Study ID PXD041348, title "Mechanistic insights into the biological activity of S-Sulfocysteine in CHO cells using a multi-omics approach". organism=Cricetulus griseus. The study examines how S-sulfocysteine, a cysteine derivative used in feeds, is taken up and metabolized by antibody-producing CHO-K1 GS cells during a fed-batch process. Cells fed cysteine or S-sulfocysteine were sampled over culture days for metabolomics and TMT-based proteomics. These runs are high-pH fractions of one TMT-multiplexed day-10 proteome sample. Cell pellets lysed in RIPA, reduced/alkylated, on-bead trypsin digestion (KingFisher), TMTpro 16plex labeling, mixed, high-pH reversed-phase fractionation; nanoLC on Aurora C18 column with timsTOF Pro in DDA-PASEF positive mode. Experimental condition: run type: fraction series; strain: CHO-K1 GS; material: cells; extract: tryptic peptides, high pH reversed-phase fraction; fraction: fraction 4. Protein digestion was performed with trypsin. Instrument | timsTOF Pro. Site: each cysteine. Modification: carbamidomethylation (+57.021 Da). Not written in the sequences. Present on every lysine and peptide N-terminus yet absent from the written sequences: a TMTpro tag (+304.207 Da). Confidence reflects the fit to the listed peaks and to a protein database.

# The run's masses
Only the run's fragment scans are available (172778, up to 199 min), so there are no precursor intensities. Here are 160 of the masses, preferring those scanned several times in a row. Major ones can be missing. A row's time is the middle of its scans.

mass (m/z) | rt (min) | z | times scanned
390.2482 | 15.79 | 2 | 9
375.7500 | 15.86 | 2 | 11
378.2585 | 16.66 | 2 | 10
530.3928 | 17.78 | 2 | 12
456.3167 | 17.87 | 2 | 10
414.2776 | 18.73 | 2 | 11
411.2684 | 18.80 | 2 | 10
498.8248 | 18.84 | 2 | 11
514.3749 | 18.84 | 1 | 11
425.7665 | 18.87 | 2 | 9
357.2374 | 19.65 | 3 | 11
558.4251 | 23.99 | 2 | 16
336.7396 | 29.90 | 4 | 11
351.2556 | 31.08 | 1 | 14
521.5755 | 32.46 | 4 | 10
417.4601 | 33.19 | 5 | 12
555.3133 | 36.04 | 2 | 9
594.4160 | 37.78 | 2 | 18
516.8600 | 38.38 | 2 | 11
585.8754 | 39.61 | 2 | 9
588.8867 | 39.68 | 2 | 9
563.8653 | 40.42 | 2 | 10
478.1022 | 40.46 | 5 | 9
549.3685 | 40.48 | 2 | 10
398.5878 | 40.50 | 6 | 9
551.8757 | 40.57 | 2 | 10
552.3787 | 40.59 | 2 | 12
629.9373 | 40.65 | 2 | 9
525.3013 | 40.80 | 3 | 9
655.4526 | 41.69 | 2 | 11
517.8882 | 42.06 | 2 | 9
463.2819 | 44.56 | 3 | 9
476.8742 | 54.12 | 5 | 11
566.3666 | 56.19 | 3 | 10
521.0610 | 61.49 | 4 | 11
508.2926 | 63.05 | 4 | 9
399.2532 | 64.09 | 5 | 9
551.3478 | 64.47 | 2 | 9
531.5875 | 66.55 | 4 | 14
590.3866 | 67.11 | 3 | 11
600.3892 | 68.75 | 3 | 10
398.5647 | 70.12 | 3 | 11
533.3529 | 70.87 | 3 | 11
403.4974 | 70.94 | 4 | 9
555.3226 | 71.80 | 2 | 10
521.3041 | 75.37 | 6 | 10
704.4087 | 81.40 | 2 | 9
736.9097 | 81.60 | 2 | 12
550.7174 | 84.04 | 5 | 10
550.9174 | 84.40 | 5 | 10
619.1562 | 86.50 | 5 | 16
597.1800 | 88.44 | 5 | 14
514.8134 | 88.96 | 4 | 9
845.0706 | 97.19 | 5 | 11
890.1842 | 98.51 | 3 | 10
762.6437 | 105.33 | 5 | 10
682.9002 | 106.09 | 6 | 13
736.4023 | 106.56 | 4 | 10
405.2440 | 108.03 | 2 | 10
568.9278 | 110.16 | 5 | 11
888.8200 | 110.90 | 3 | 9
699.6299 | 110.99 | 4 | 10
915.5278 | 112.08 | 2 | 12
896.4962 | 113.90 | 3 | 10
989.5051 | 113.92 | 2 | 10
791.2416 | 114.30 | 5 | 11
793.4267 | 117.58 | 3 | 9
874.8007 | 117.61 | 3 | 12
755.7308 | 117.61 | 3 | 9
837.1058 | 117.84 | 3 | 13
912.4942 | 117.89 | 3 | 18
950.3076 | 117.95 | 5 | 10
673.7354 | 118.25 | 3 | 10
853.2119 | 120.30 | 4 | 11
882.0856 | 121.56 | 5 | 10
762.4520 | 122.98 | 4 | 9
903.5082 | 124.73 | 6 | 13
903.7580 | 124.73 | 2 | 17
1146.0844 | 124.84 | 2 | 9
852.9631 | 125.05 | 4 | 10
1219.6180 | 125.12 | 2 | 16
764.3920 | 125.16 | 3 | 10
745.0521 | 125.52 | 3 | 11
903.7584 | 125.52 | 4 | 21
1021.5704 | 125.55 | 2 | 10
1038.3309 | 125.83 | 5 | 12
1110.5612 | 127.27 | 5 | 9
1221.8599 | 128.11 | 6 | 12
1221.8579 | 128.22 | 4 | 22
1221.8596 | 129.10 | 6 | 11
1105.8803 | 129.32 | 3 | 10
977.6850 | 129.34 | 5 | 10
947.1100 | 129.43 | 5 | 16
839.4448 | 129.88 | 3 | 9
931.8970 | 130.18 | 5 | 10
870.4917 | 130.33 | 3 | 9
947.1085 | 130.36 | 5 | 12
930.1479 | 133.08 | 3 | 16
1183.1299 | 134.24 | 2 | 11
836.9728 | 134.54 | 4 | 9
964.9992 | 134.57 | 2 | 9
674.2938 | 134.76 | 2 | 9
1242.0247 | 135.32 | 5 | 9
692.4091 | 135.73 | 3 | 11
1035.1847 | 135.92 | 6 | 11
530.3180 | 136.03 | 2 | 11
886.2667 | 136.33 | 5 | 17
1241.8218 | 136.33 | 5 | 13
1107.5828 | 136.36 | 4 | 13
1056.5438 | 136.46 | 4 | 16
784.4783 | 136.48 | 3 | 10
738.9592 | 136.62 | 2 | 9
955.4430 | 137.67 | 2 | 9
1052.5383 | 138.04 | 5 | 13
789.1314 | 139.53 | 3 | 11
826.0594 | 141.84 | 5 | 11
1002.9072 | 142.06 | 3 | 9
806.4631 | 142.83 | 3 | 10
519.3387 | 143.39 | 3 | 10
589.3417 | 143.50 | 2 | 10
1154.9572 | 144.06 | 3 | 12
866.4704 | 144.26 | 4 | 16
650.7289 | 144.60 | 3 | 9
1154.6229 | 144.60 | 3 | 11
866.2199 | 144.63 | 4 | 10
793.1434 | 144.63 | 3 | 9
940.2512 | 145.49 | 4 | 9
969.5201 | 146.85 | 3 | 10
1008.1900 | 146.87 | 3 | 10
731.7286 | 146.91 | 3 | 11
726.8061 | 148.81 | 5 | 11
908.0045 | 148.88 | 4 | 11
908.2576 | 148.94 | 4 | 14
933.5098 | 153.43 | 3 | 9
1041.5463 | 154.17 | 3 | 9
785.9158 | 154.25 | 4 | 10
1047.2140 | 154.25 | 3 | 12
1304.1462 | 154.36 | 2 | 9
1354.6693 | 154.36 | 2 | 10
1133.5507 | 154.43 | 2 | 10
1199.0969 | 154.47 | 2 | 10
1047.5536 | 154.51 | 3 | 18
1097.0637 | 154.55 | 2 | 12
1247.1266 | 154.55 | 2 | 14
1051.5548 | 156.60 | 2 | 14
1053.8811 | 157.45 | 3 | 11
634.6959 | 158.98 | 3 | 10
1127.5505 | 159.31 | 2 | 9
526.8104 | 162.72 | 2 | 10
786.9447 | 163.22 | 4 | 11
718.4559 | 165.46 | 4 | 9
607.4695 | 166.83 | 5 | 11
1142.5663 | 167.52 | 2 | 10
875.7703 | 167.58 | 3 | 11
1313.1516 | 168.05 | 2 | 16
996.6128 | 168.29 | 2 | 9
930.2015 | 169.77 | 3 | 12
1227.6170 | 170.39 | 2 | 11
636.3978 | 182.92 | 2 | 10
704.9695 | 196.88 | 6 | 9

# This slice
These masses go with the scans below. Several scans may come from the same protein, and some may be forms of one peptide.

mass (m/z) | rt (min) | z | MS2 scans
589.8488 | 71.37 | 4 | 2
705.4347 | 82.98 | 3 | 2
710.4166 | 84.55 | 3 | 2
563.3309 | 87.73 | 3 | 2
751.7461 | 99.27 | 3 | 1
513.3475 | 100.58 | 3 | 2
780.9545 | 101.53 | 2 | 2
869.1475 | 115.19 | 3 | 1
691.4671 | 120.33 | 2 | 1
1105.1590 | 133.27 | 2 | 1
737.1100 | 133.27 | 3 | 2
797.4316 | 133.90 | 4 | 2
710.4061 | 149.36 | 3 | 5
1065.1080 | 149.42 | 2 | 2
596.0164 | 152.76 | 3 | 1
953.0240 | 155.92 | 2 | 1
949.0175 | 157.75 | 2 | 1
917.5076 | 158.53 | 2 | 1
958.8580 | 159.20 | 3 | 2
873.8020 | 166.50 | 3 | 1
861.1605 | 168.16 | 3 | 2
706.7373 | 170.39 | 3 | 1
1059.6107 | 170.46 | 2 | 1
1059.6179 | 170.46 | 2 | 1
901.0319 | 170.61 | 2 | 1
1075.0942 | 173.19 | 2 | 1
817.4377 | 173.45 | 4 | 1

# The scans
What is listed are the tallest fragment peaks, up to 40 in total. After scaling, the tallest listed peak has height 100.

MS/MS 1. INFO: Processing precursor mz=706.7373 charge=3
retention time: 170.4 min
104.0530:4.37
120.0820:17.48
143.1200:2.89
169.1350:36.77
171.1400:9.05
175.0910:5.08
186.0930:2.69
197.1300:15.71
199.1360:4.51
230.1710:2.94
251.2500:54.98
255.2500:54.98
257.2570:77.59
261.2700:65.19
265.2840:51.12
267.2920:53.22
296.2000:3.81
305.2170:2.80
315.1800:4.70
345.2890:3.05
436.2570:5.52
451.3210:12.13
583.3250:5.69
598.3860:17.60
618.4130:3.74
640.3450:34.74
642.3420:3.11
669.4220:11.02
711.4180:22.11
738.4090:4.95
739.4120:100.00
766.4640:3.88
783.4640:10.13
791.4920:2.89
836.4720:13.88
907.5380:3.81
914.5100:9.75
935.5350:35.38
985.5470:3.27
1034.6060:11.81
Suggested sequence: MFGVPVVVAMNAFK
Confidence: very strong
What each peak is: 739.4120 (b4); 935.5350 (b6); 640.3450 (b3); 711.4180 (a4); 598.3860 (y2); 120.0820 (imm F); 836.4720 (b5); 451.3210 (y1); 1034.6060 (b7); 669.4220 (y3); 783.4640 (y4); 914.5100 (y5); 583.3250 (b2); 436.2570 (b1); 104.0530 (imm M); 907.5380 (a6); 985.5470 (y6); 305.2170 (cleaved tag)

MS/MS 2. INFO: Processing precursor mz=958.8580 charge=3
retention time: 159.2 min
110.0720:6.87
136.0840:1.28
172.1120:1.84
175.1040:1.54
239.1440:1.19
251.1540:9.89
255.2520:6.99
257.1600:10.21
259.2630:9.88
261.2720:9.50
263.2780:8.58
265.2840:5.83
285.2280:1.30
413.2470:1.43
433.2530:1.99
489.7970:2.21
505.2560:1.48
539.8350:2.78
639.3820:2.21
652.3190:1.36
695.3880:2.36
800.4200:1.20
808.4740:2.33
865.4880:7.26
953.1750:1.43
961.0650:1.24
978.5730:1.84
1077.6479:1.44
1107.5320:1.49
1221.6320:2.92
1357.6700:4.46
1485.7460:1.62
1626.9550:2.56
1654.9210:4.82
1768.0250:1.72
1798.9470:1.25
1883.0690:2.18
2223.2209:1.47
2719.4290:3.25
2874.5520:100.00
Suggested sequence: STTTIGLVQALGAHLNQNVFACVR
Confidence: strong
What each peak is: 2874.5520 (precursor); 257.1600 (y2-NH3); 865.4880 (b6); 110.0720 (imm H); 1654.9210 (b14); 1357.6700 (y11); 695.3880 (b4); 808.4740 (b5); 978.5730 (b7); 1768.0250 (b15); 1485.7460 (y13); 1107.5320 (y9); 505.2560 (y4); 2223.2209 (b19); 1077.6479 (b8); 953.1750 (precursor-NH3+++); 652.3190 (y5)

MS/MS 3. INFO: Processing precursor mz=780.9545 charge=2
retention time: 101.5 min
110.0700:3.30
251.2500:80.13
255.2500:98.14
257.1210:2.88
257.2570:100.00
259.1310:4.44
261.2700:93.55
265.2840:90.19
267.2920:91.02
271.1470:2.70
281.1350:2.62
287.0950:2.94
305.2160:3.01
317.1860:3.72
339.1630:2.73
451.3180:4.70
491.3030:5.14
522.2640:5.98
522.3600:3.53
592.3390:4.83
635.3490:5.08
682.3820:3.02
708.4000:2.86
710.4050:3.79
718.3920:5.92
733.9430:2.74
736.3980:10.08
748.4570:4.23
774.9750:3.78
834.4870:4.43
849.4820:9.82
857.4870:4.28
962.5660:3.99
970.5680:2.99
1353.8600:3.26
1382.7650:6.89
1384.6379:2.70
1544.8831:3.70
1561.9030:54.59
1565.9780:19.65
Suggested sequence: WTIQYNK
Confidence: strong
What each peak is: 491.3030 (b1); 592.3390 (b2); 451.3180 (y1); 305.2160 (cleaved tag)

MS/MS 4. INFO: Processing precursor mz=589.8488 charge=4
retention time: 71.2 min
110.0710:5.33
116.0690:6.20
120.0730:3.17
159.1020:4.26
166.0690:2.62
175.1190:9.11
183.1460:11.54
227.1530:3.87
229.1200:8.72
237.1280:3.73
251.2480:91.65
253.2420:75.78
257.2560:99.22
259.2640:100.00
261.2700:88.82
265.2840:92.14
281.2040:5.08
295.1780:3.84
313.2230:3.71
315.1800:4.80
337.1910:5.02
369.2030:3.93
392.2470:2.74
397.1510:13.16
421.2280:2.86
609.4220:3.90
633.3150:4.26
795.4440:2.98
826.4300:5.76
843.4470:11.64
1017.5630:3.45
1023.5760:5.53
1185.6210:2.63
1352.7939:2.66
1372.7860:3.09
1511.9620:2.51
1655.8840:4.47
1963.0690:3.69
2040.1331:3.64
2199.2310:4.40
Suggested sequence: SCKPKPICNLAR
Confidence: strong
What each peak is: 843.4470 (y7); 175.1190 (y1); 826.4300 (y7-NH3); 633.3150 (y5); 392.2470 (b1)

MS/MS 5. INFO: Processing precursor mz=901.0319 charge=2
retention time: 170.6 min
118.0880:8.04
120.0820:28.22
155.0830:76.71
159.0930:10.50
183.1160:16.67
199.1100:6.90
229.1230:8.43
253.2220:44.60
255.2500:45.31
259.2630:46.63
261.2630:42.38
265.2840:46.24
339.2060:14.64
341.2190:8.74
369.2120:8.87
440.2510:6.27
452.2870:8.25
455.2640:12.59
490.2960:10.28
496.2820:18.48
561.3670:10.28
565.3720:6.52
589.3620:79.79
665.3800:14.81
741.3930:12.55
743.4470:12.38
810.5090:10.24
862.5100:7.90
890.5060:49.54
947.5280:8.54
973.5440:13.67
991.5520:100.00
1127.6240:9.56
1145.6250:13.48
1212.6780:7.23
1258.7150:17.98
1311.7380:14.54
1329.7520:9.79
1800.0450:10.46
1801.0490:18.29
Suggested sequence: GQVPGFTPGLAILQV
Confidence: very strong
What each peak is: 991.5520 (b7); 589.3620 (b3); 155.0830 (internal PG); 890.5060 (b6); 120.0820 (imm F); 1801.0490 (precursor); 1258.7150 (b10); 1311.7380 (b11-H2O); 973.5440 (b7-H2O); 1145.6250 (b9); 743.4470 (b5); 561.3670 (a3); 490.2960 (b2); 810.5090 (y8); 1329.7520 (b11); 1127.6240 (b9-H2O); 369.2120 (internal TPGL); 341.2190 (y3-H2O); 452.2870 (internal PGLAI); 118.0880 (y1); 862.5100 (a6); 199.1100 (internal TP); 565.3720 (internal PGLAIL)

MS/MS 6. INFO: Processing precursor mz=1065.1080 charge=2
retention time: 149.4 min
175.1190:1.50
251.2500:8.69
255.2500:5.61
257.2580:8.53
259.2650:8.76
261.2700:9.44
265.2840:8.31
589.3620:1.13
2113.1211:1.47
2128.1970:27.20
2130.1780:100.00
Suggested sequence: GQVPGFTPGLAILQVGDR
Confidence: weak
What each peak is: 175.1190 (y1); 589.3620 (b3)

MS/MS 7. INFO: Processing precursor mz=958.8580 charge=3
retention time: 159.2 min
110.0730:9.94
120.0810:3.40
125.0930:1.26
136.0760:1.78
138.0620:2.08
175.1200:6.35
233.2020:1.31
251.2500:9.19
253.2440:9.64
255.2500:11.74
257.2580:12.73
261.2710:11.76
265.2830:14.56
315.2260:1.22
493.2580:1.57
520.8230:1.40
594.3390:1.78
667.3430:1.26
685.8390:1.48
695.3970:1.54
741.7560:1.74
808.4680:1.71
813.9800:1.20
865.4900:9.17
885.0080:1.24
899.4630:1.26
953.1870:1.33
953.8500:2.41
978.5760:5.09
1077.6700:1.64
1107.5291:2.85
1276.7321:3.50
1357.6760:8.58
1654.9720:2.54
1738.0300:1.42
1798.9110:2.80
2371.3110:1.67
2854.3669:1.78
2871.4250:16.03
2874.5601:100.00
The same precursor as scan 2 and at about the same time. Recurring here: scan 2's b4, b5, b6, b7, y9 and y11.
Suggested sequence: STTTIGLVQALGAHLNQNVFACVR
Confidence: strong
What each peak is: 2874.5601 (precursor); 110.0730 (imm H); 865.4900 (b6); 1357.6760 (y11); 175.1200 (y1); 978.5760 (b7); 1276.7321 (b10); 120.0810 (imm F); 1107.5291 (y9); 1654.9720 (b14); 594.3390 (b3); 808.4680 (b5); 695.3970 (b4); 953.1870 (precursor-NH3+++); 899.4630 (y16++)

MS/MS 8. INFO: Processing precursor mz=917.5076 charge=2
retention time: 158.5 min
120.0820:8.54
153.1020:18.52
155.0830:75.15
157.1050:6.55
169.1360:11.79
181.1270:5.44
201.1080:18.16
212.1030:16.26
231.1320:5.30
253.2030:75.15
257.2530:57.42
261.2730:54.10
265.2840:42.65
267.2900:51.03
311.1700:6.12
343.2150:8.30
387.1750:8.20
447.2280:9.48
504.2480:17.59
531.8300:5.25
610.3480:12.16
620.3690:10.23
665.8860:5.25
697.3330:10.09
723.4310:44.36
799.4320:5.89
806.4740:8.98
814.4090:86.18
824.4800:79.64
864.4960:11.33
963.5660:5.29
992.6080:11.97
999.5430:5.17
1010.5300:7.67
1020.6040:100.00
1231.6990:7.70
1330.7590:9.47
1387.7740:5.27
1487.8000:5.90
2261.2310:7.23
Suggested sequence: ASFITPVPGGVGPMTV
Confidence: strong
What each peak is: 1020.6040 (b7); 814.4090 (y9); 824.4800 (b5); 723.4310 (b4); 504.2480 (y5); 212.1030 (internal PGG); 610.3480 (b3); 992.6080 (a7); 447.2280 (y4); 1330.7590 (b11); 806.4740 (b5-H2O); 120.0820 (imm F); 1231.6990 (b10); 1010.5300 (y11); 311.1700 (internal VPGG); 1387.7740 (b12)

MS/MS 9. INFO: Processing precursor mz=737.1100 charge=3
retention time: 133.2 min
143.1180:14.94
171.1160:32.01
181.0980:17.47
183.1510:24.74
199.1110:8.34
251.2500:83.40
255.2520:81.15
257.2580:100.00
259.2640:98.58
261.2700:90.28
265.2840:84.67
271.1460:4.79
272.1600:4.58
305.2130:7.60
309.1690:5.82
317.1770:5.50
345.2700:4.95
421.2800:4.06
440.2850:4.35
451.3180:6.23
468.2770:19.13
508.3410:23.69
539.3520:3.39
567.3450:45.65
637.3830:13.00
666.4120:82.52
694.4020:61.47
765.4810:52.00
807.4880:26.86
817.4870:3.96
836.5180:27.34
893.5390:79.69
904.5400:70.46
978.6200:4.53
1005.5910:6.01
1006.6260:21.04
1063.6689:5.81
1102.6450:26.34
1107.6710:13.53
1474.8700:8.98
Suggested sequence: YVVVAGITPTPLGEGK
Confidence: very strong
What each peak is: 666.4120 (b3); 893.5390 (b6); 904.5400 (y6); 694.4020 (y4); 765.4810 (b4); 567.3450 (b2); 836.5180 (b5); 807.4880 (y5); 1102.6450 (y8); 508.3410 (y2); 1006.6260 (b7); 468.2770 (b1); 1107.6710 (b8); 637.3830 (y3); 305.2130 (cleaved tag); 451.3180 (y1); 1005.5910 (y7); 272.1600 (internal GIT); 440.2850 (a1); 539.3520 (a2)

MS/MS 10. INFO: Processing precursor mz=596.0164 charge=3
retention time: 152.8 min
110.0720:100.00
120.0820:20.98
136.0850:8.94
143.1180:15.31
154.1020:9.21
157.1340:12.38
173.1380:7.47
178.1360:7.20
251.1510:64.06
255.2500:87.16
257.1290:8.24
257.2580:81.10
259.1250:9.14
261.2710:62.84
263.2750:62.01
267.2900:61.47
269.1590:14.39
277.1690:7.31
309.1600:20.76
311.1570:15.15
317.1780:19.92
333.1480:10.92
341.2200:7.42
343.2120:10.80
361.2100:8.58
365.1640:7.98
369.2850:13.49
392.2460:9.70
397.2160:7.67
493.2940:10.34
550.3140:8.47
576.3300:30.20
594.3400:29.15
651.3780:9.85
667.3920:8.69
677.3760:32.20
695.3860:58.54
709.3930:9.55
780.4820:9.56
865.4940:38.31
Compared with scan 2, this peptide measures about 1088.52 Da lighter. The peaks in common include scan 2's b4 and b6. Moved by the same mass: scan 2's y13 to 397.2160 (y4 here).
Suggested sequence: STTTIGLVQALGAHL
Confidence: very strong
What each peak is: 110.0720 (imm H); 251.1510 (y2-H2O); 695.3860 (b4); 865.4940 (b6); 677.3760 (b4-H2O); 576.3300 (b3-H2O); 594.3400 (b3); 269.1590 (y2); 493.2940 (b2); 392.2460 (b1); 709.3930 (y7); 667.3920 (a4); 397.2160 (y4); 341.2200 (internal LVQ)

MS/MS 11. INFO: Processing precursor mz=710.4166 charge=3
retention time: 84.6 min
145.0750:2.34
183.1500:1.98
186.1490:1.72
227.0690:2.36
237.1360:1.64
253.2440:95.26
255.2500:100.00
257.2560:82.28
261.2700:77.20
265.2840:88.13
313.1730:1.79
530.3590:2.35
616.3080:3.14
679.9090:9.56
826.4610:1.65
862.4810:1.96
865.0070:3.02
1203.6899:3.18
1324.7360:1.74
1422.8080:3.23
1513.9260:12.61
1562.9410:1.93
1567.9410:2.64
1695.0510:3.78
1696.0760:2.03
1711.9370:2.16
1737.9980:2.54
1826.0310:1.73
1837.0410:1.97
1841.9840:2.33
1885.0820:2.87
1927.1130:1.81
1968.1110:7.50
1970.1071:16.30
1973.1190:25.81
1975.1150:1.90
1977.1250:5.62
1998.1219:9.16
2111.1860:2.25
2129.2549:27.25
Suggested sequence: SCKPKPICNL
Confidence: weak
What each peak is: 1513.9260 (b5); 1998.1219 (b9); 616.3080 (y5); 1737.9980 (y9)

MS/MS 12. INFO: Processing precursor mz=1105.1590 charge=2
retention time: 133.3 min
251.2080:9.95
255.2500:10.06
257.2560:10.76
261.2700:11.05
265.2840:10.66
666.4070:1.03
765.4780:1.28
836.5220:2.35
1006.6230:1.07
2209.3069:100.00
Same neutral mass as scan 9, at another charge and at about the same time. The peaks in common include that scan's b3, b4, b5 and b7.
Suggested sequence: YVVVAGITPTPLGEGK
Confidence: strong
What each peak is: 2209.3069 (precursor); 836.5220 (b5); 765.4780 (b4); 1006.6230 (b7); 666.4070 (b3)

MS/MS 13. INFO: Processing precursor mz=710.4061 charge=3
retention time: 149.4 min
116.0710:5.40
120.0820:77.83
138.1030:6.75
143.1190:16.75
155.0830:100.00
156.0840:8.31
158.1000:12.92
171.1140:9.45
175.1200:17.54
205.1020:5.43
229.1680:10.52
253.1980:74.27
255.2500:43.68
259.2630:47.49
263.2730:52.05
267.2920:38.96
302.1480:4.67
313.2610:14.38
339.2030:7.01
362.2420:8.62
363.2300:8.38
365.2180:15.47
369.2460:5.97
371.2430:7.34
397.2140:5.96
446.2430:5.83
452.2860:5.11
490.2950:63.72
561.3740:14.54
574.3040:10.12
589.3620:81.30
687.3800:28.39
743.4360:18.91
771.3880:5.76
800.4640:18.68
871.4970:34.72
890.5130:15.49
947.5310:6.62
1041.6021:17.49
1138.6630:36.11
Compared with scan 5, this peptide measures about 328.15 Da heavier. Shared peaks include that scan's b2, b3, b5 and b6. Moved by the same mass: scan 5's y1 to 446.2430 (y4 here), y8 to 1138.6630 (y11 here).
Suggested sequence: GQVPGFTPGLAILQVGDR
Confidence: very strong
What each peak is: 155.0830 (internal PG); 589.3620 (b3); 120.0820 (imm F); 490.2950 (b2); 1138.6630 (y11); 871.4970 (y8); 687.3800 (y6); 743.4360 (b5); 800.4640 (y7); 175.1200 (y1); 1041.6021 (y10); 143.1190 (internal GL-CO); 890.5130 (b6); 561.3740 (a3); 574.3040 (y5); 171.1140 (internal GL); 362.2420 (b1); 339.2030 (internal PGLA); 446.2430 (y4); 452.2860 (internal PGLAI); 302.1480 (internal PGF)

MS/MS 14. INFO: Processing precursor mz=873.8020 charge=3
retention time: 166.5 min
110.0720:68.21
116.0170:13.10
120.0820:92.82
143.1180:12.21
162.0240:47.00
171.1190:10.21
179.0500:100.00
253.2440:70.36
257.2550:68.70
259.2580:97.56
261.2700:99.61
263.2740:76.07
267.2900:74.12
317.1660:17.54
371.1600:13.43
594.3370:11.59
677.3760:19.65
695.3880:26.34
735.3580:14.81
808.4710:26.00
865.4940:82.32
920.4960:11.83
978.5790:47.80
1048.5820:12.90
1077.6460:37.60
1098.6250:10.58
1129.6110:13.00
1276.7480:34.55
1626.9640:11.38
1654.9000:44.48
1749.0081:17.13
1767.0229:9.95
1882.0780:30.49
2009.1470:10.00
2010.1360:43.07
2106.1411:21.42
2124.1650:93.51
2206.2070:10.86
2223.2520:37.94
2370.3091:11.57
Compared with scan 2, this peptide measures about 255.17 Da lighter. Shared peaks include scan 2's b4, b5, b6, b7, b8 and b19.
Suggested sequence: STTTIGLVQALGAHLNQNVFAC
Confidence: very strong
What each peak is: 179.0500 (y1); 2124.1650 (b18); 120.0820 (imm F); 865.4940 (b6); 110.0720 (imm H); 978.5790 (b7); 2010.1360 (b17); 2223.2520 (b19); 1077.6460 (b8); 1276.7480 (b10); 1882.0780 (b16); 695.3880 (b4); 808.4710 (b5); 2106.1411 (b18-H2O); 677.3760 (b4-H2O); 594.3370 (b3); 2370.3091 (b20); 2206.2070 (b19-NH3)

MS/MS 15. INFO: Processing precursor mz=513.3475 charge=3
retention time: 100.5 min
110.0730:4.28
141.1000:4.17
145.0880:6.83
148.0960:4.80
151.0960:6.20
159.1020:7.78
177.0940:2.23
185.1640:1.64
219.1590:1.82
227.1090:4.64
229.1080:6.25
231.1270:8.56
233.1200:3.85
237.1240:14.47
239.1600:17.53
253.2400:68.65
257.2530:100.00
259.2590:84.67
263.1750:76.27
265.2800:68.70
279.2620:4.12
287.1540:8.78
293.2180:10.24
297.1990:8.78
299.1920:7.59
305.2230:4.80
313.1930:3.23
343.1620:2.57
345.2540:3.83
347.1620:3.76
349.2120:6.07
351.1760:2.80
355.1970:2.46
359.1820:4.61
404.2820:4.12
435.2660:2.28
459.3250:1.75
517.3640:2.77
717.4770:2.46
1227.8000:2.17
Suggested sequence: VLLSTLKR
Confidence: strong
What each peak is: 404.2820 (b1); 517.3640 (b2); 717.4770 (b4)

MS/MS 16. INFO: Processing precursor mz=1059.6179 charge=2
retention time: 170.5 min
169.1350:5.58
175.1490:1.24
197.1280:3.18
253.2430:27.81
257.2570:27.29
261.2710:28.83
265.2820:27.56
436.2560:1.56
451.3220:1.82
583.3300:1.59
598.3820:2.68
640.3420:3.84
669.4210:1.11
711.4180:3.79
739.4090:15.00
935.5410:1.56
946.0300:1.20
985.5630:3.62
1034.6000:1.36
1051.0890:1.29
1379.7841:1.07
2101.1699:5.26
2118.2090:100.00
The same neutral mass as scan 1, at another charge and at about the same time. Recurring here: that scan's b3, b4, b6, b7, y1, y2, y3 and y6.
Suggested sequence: MFGVPVVVAMNAFK
Confidence: strong
What each peak is: 2118.2090 (precursor); 739.4090 (b4); 640.3420 (b3); 711.4180 (a4); 985.5630 (y6); 598.3820 (y2); 451.3220 (y1); 583.3300 (b2); 436.2560 (b1); 935.5410 (b6); 1034.6000 (b7); 1051.0890 (precursor-NH3++); 669.4210 (y3); 1379.7841 (y10)

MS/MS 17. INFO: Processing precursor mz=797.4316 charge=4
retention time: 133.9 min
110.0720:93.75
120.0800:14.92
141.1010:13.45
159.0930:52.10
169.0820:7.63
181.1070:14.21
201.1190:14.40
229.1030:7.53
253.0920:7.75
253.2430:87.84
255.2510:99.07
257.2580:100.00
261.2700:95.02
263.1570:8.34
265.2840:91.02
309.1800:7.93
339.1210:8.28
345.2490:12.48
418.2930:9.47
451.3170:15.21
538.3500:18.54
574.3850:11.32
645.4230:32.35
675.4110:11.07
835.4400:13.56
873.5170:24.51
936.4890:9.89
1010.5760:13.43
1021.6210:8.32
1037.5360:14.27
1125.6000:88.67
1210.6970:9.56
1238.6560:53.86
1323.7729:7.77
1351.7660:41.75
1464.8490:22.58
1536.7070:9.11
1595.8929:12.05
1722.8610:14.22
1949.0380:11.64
Suggested sequence: IVGAPMHDLLLWNNATVTTCHSK
Confidence: very strong
What each peak is: 110.0720 (imm H); 1125.6000 (b8); 159.0930 (imm W); 1351.7660 (b10); 645.4230 (b4); 873.5170 (b6); 1464.8490 (b11); 538.3500 (y2); 451.3170 (y1); 1037.5360 (y6); 1722.8610 (y12); 835.4400 (y4); 1010.5760 (b7); 1949.0380 (y14); 574.3850 (b3); 675.4110 (y3); 936.4890 (y5); 418.2930 (b1); 1323.7729 (a10); 253.0920 (internal HD)

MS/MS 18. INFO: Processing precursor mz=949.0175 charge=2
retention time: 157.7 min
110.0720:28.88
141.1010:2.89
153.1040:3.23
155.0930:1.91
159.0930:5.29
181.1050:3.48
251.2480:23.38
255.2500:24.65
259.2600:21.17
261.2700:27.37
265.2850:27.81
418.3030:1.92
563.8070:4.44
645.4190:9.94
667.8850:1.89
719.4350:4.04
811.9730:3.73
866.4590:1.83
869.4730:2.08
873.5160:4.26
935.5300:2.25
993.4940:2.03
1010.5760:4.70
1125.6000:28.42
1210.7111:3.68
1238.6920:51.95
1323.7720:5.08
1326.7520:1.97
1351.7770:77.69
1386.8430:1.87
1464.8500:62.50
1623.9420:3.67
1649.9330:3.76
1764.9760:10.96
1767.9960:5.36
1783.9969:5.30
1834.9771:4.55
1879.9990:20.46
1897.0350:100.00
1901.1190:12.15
Against scan 17, this peptide measures about 1289.68 Da lighter. The peaks in common include scan 17's b1, b4, b6, b7, b8, b10 and b11.
Suggested sequence: IVGAPMHDLLLWNN
Confidence: very strong
What each peak is: 1897.0350 (precursor); 1351.7770 (b10); 1464.8500 (b11); 1238.6920 (b9); 110.0720 (imm H); 1125.6000 (b8); 1764.9760 (b13); 645.4190 (b4); 159.0930 (imm W); 1323.7720 (a10); 1010.5760 (b7); 873.5160 (b6); 418.3030 (b1)

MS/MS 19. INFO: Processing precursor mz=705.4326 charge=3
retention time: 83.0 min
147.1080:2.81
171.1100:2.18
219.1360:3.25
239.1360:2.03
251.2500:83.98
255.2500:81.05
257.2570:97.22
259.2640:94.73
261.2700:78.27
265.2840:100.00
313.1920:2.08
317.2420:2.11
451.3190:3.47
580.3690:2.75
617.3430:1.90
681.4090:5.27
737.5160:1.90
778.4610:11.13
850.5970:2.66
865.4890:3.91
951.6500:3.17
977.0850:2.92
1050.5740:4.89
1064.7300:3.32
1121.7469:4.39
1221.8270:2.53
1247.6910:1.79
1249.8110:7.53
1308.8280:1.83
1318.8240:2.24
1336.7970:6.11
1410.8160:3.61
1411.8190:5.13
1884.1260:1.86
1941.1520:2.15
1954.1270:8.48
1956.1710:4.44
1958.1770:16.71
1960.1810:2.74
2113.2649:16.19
Suggested sequence: KITIGQSPTEK
Confidence: strong
What each peak is: 778.4610 (y4); 1249.8110 (b6); 681.4090 (y3); 1050.5740 (y7); 1121.7469 (b5); 865.4890 (y5); 451.3190 (y1); 1064.7300 (b4); 951.6500 (b3); 850.5970 (b2); 1318.8240 (b7-H2O); 737.5160 (b1)

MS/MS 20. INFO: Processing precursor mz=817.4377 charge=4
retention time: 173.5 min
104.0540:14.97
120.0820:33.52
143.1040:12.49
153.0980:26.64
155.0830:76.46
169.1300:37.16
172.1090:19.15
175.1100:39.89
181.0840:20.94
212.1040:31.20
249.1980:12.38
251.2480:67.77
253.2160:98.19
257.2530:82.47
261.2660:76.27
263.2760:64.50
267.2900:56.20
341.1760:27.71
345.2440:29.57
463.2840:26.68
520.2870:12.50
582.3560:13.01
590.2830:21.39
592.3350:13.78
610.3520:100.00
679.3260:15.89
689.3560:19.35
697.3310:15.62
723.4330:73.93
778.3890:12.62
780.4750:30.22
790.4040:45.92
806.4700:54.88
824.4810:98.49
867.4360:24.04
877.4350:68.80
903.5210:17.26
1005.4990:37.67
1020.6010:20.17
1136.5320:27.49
Against scan 8, the neutral mass is about 1432.72 Da heavier. Shared peaks include that scan's b3, b4, b5 and b7.
Suggested sequence: ASFITPVPGGVGPMTVAMLMQSTVESAQR
Confidence: strong
What each peak is: 610.3520 (b3); 824.4810 (b5); 155.0830 (internal PG); 723.4330 (b4); 877.4350 (y8); 806.4700 (b5-H2O); 790.4040 (y7); 1005.4990 (y9); 120.0820 (imm F); 212.1040 (internal PGG); 1136.5320 (y10); 463.2840 (b2); 590.2830 (y5); 1020.6010 (b7); 689.3560 (y6); 903.5210 (b6-H2O); 104.0540 (imm M); 592.3350 (b3-H2O); 582.3560 (a3)

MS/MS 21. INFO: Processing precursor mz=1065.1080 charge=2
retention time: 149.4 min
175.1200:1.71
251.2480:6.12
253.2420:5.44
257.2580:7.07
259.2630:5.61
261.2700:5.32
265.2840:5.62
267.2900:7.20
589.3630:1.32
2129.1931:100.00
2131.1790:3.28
Suggested sequence: GQVPGFTPGLAILQVGDR
Confidence: weak
What each peak is: 2129.1931 (precursor); 175.1200 (y1); 589.3630 (b3)

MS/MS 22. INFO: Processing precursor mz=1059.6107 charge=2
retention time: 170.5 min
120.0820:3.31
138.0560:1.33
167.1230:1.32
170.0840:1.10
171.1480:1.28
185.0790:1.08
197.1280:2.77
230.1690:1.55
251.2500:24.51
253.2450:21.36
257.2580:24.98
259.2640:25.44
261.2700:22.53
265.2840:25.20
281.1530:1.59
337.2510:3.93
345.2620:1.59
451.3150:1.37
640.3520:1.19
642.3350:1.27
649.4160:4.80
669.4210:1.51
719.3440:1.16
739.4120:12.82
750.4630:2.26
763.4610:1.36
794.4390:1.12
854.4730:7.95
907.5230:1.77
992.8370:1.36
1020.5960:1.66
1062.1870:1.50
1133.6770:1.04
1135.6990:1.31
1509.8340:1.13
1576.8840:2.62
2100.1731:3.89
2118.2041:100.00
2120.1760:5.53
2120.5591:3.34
Same precursor as scan 16 and at about the same time. Recurring here: that scan's b3, b4, y1 and y3.
Suggested sequence: MFGVPVVVAMNAFK
Confidence: strong
What each peak is: 2118.2041 (precursor); 739.4120 (b4); 120.0820 (imm F); 669.4210 (y3); 451.3150 (y1); 640.3520 (b3); 1133.6770 (b8)

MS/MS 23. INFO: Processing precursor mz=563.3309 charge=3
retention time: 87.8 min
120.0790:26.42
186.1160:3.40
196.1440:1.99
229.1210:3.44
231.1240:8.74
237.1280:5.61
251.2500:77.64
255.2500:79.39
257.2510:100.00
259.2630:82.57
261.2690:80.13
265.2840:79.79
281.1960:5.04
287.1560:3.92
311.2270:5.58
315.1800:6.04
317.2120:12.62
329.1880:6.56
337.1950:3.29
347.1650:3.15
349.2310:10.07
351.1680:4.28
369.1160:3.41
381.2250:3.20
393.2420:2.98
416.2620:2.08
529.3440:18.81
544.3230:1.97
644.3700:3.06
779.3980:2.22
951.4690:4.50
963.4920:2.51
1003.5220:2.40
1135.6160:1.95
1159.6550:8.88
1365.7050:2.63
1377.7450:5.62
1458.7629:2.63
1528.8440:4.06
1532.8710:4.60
Suggested sequence: KFCDIQIR
Confidence: strong
What each peak is: 120.0790 (imm F); 529.3440 (y4); 951.4690 (y7); 644.3700 (y5); 416.2620 (y3)

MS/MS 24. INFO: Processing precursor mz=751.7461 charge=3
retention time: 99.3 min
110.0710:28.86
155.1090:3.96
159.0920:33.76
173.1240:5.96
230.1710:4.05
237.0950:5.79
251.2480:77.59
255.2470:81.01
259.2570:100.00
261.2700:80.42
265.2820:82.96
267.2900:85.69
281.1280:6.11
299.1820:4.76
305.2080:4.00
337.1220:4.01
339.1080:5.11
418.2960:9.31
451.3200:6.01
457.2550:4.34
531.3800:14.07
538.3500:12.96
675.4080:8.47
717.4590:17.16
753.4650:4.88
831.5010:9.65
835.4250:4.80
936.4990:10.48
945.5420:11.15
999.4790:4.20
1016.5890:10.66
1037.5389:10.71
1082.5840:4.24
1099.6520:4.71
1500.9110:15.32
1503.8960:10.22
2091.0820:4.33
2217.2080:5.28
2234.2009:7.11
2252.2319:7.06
Compared with scan 17, this peptide measures about 933.48 Da lighter. The peaks in common include that scan's b1, y1, y2, y3 and y6. Moved by the same mass: scan 17's b11 to 531.3800 (b2 here).
Suggested sequence: LLWNNATVTTCHSK
Confidence: very strong
What each peak is: 159.0920 (imm W); 110.0710 (imm H); 717.4590 (b3); 531.3800 (b2); 538.3500 (y2); 945.5420 (b5); 1037.5389 (y6); 1016.5890 (b6); 831.5010 (b4); 418.2960 (b1); 675.4080 (y3); 451.3200 (y1)

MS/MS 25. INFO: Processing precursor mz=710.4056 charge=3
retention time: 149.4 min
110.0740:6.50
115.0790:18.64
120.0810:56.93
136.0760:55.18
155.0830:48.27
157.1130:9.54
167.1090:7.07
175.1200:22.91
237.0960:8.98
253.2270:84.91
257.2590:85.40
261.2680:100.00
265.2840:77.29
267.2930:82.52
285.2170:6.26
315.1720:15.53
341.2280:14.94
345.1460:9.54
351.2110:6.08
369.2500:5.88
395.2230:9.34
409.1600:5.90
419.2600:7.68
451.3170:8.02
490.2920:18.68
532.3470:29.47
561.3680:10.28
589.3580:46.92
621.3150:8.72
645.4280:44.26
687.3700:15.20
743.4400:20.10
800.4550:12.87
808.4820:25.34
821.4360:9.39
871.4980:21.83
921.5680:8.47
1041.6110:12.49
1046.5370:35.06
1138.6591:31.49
The same precursor as scan 13 and at about the same time. Recurring here: that scan's b3, b5, y1, y6, y7, y8, y10 and y11.
Suggested sequence: GQVPGFTPGLAILQVGDR
Confidence: very strong
What each peak is: 120.0810 (imm F); 589.3580 (b3); 1138.6591 (y11); 175.1200 (y1); 871.4980 (y8); 743.4400 (b5); 490.2920 (b2); 687.3700 (y6); 800.4550 (y7); 1041.6110 (y10); 561.3680 (a3)
Likely interfering peptide: NLLYIYPQSLNFANR, 3+, precursor 710.73. Ions: 645.4280 (b3); 808.4820 (b4); 921.5680 (b5); 1046.5370 (y9)

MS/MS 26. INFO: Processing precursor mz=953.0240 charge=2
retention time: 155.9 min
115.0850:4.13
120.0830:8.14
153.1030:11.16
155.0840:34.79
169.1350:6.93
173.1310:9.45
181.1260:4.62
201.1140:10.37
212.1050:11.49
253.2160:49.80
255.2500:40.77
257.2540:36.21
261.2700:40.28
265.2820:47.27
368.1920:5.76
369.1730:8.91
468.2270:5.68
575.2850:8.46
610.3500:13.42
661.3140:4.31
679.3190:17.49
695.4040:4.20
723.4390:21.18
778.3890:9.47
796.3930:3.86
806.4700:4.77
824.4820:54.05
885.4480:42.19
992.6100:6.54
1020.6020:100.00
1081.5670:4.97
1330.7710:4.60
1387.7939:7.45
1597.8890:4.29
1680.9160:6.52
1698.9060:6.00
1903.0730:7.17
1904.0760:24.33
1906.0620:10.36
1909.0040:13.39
Relative to scan 8, this peptide measures about 71.03 Da heavier. Shared peaks include that scan's b3, b4, b5, b7, b11 and b12. Shifted by that mass: that scan's y5 to 575.2850 (y6 here), y9 to 885.4480 (y10 here), y11 to 1081.5670 (y12 here).
Suggested sequence: ASFITPVPGGVGPMTVA
Confidence: strong
What each peak is: 1020.6020 (b7); 824.4820 (b5); 885.4480 (y10); 723.4390 (b4); 610.3500 (b3); 575.2850 (y6); 120.0830 (imm F); 1387.7939 (b12); 992.6100 (a7); 1698.9060 (b15-H2O); 368.1920 (internal PGGVG); 1081.5670 (y12); 806.4700 (b5-H2O); 1330.7710 (b11)

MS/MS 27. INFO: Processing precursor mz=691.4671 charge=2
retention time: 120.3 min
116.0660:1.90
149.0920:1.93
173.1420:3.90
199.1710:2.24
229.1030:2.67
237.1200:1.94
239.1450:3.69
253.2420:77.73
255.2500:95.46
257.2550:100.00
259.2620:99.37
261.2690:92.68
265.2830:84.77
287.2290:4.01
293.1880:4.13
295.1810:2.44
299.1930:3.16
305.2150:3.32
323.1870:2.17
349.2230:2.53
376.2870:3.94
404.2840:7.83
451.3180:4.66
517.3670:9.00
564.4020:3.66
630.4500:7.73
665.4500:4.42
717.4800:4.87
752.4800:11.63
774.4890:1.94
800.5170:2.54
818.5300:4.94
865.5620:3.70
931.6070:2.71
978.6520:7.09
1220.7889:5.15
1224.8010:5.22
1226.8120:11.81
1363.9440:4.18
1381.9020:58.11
Compared with scan 15, the neutral mass is about 156.10 Da lighter. Recurring here: scan 15's b1, b2 and b4.
Suggested sequence: VLLSTLK
Confidence: strong
What each peak is: 752.4800 (y4); 517.3670 (b2); 404.2840 (b1); 630.4500 (b3); 978.6520 (y6); 818.5300 (b5); 717.4800 (b4); 451.3180 (y1); 665.4500 (y3); 376.2870 (a1); 865.5620 (y5); 564.4020 (y2); 305.2150 (cleaved tag); 931.6070 (b6); 800.5170 (b5-H2O)

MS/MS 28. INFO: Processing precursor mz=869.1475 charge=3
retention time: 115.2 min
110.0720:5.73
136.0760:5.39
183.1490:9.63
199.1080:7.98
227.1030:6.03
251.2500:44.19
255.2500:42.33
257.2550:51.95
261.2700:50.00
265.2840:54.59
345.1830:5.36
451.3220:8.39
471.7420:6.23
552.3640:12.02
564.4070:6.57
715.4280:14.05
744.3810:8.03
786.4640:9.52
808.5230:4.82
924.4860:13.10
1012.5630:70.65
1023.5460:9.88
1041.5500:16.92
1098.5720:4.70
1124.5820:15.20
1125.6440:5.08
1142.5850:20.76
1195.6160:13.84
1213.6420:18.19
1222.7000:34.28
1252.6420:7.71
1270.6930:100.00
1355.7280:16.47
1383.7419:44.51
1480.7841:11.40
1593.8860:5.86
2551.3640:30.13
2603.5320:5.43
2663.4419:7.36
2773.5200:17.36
Suggested sequence: MHGGGPTVTAGLPLPEAYTK
Confidence: very strong
What each peak is: 1012.5630 (y6); 1383.7419 (b12); 1222.7000 (y8); 1142.5850 (b9); 1213.6420 (b10); 1041.5500 (b8); 1124.5820 (b9-H2O); 715.4280 (y3); 1195.6160 (b10-H2O); 924.4860 (b7-H2O); 552.3640 (y2); 1480.7841 (b13); 1023.5460 (b8-H2O); 786.4640 (y4); 451.3220 (y1); 744.3810 (b5); 199.1080 (internal PT); 1252.6420 (b11-H2O); 471.7420 (b7++); 227.1030 (internal PE); 1593.8860 (b14); 110.0720 (imm H); 136.0760 (imm Y); 1125.6440 (y7)

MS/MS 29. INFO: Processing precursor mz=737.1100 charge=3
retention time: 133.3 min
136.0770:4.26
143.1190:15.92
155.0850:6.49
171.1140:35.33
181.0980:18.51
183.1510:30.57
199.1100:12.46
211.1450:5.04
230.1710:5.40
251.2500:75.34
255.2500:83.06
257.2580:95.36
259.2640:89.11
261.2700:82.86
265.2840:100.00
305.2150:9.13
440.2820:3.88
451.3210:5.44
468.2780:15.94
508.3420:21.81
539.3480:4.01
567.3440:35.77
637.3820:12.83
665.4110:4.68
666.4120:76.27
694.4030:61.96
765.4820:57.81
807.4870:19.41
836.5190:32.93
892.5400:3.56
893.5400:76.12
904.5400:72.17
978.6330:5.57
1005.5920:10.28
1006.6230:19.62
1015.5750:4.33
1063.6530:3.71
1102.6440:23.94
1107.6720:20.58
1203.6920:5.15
Same precursor as scan 9 and at about the same time. Recurring here: that scan's y1, y2, y3, y4, y5, y6, y7 and y8.
Suggested sequence: YVVVAGITPTPLGEGK
Confidence: very strong
What each peak is: 666.4120 (b3); 893.5400 (b6); 904.5400 (y6); 694.4030 (y4); 765.4820 (b4); 567.3440 (b2); 171.1140 (internal VA); 836.5190 (b5); 183.1510 (internal PL-CO); 1102.6440 (y8); 508.3420 (y2); 1107.6720 (b8); 1006.6230 (b7); 807.4870 (y5); 468.2780 (b1); 143.1190 (internal VA-CO); 637.3820 (y3); 1005.5920 (y7); 305.2150 (cleaved tag); 978.6330 (a7); 451.3210 (y1); 1203.6920 (y9); 211.1450 (internal PL); 136.0770 (imm Y); 539.3480 (a2); 440.2820 (a1)

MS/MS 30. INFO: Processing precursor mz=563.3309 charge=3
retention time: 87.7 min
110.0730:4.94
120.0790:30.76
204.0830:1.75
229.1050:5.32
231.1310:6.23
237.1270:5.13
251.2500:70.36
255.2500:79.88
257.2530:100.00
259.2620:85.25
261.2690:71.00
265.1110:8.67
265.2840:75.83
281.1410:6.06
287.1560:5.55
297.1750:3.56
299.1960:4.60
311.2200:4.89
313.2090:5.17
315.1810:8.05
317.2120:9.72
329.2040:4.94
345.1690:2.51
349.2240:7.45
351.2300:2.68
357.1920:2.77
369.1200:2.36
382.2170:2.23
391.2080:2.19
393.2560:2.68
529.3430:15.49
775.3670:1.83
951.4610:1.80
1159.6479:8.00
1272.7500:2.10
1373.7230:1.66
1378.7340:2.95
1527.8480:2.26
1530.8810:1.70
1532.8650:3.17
Suggested sequence: KFCDIQIR
Confidence: strong
What each peak is: 120.0790 (imm F); 529.3430 (y4); 1159.6479 (b4); 1272.7500 (b5); 951.4610 (y7)

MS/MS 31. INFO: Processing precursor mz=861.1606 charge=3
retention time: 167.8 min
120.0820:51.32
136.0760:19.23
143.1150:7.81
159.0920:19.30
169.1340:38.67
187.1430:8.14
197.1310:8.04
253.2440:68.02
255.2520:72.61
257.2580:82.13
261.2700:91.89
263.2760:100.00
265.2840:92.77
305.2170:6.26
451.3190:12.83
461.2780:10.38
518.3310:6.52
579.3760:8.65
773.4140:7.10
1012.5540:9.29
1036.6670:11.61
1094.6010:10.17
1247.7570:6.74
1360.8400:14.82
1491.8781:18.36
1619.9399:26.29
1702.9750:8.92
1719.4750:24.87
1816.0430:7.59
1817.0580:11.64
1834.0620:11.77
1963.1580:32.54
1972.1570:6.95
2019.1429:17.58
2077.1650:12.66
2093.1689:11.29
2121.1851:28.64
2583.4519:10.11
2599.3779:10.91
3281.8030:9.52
Suggested sequence: DAIKPNLMQTLEGTPVFV
Confidence: strong
What each peak is: 120.0820 (imm F); 2121.1851 (b14); 1619.9399 (b9); 1491.8781 (b8); 1360.8400 (b7); 1834.0620 (b11); 1817.0580 (b11-NH3); 1036.6670 (b4); 461.2780 (y4); 1702.9750 (b10-H2O); 1816.0430 (b11-H2O); 1247.7570 (b6)

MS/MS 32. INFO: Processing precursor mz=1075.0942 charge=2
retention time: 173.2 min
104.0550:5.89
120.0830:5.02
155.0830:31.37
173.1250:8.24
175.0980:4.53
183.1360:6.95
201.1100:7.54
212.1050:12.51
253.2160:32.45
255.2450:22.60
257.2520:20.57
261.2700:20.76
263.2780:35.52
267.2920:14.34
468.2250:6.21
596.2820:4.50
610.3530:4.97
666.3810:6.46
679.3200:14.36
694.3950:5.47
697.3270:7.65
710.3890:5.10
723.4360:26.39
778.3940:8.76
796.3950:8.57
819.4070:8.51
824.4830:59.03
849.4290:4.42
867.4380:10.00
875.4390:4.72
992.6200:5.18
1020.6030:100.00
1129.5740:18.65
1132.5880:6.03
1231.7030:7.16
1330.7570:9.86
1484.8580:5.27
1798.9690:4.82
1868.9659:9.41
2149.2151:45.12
Relative to scan 26, the neutral mass is about 244.14 Da heavier. The peaks in common include that scan's b3, b4, b5, b7 and b11. Moved by the same mass: scan 26's y6 to 819.4070 (y8 here), y10 to 1129.5740 (y12 here).
Suggested sequence: ASFITPVPGGVGPMTVAML
Confidence: strong
What each peak is: 1020.6030 (b7); 824.4830 (b5); 155.0830 (internal PG); 723.4360 (b4); 1129.5740 (y12); 212.1050 (internal PGG); 1330.7570 (b11); 819.4070 (y8); 1231.7030 (b10); 104.0550 (imm M); 1484.8580 (b13); 120.0830 (imm F); 610.3530 (b3)

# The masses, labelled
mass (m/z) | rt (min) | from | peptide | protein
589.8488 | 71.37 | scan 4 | SCKPKPICNLAR | C-1-tetrahydrofolate synthase, cytoplasmic (A0A061HZ51)
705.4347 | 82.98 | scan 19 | KITIGQSPTEK | C-1-tetrahydrofolate synthase, cytoplasmic (A0A061HZ51)
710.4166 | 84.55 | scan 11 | SCKPKPICNL (only a guess) | C-1-tetrahydrofolate synthase, cytoplasmic (A0A061HZ51), if the peptide is right
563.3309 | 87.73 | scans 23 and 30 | KFCDIQIR | C-1-tetrahydrofolate synthase, cytoplasmic (A0A061HZ51)
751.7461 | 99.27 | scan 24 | LLWNNATVTTCHSK | C-1-tetrahydrofolate synthase, cytoplasmic (A0A061HZ51)
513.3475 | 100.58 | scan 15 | VLLSTLKR | C-1-tetrahydrofolate synthase, cytoplasmic (A0A061HZ51)
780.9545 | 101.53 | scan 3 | WTIQYNK | C-1-tetrahydrofolate synthase, cytoplasmic (A0A061HZ51)
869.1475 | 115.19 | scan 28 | MHGGGPTVTAGLPLPEAYTK | C-1-tetrahydrofolate synthase, cytoplasmic (A0A061HZ51)
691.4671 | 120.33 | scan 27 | VLLSTLK | C-1-tetrahydrofolate synthase, cytoplasmic (A0A061HZ51)
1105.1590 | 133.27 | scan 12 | YVVVAGITPTPLGEGK | C-1-tetrahydrofolate synthase, cytoplasmic (A0A061HZ51)
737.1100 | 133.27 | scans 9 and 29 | YVVVAGITPTPLGEGK | C-1-tetrahydrofolate synthase, cytoplasmic (A0A061HZ51)
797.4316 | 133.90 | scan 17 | IVGAPMHDLLLWNNATVTTCHSK | C-1-tetrahydrofolate synthase, cytoplasmic (A0A061HZ51)
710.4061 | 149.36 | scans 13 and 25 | GQVPGFTPGLAILQVGDR | C-1-tetrahydrofolate synthase, cytoplasmic (A0A061HZ51)
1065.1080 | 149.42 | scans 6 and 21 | GQVPGFTPGLAILQVGDR (uncertain) | C-1-tetrahydrofolate synthase, cytoplasmic (A0A061HZ51), if the peptide is right
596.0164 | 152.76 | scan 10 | STTTIGLVQALGAHL | C-1-tetrahydrofolate synthase, cytoplasmic (A0A061HZ51)
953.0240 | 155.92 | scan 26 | ASFITPVPGGVGPMTVA | C-1-tetrahydrofolate synthase, cytoplasmic (A0A061HZ51)
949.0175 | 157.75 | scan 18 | IVGAPMHDLLLWNN | C-1-tetrahydrofolate synthase, cytoplasmic (A0A061HZ51)
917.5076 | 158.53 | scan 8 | ASFITPVPGGVGPMTV | C-1-tetrahydrofolate synthase, cytoplasmic (A0A061HZ51)
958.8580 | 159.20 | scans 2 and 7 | STTTIGLVQALGAHLNQNVFACVR | C-1-tetrahydrofolate synthase, cytoplasmic (A0A061HZ51)
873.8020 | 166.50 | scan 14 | STTTIGLVQALGAHLNQNVFAC | C-1-tetrahydrofolate synthase, cytoplasmic (A0A061HZ51)
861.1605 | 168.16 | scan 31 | DAIKPNLMQTLEGTPVFV | C-1-tetrahydrofolate synthase, cytoplasmic (A0A061HZ51)
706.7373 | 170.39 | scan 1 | MFGVPVVVAMNAFK | C-1-tetrahydrofolate synthase, cytoplasmic (A0A061HZ51)
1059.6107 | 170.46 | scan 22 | MFGVPVVVAMNAFK | C-1-tetrahydrofolate synthase, cytoplasmic (A0A061HZ51)
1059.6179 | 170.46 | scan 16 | MFGVPVVVAMNAFK | C-1-tetrahydrofolate synthase, cytoplasmic (A0A061HZ51)
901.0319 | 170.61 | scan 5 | GQVPGFTPGLAILQV | C-1-tetrahydrofolate synthase, cytoplasmic (A0A061HZ51)
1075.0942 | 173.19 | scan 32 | ASFITPVPGGVGPMTVAML | C-1-tetrahydrofolate synthase, cytoplasmic (A0A061HZ51)
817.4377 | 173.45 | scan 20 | ASFITPVPGGVGPMTVAMLMQSTVESAQR | C-1-tetrahydrofolate synthase, cytoplasmic (A0A061HZ51)

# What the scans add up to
- Scans 1, 2, 3, 4, 5, 7, 8, 9, 10, 12, 13, 14, 15, 16, 17, 18, 19, 20, 22, 23, 24, 25, 26, 27, 28, 29, 30, 31 and 32: 22 peptides of C-1-tetrahydrofolate synthase, cytoplasmic (H671_5g14786, A0A061HZ51). These scans cover residues 29-46, 176-198, 265-293, 303-309, 325-336, 355-362, 371-410, 500-507, 555-565, 629-646, 718-737 and 759-772 of its 947 residues. Scans 6, 11 and 21 may belong here too.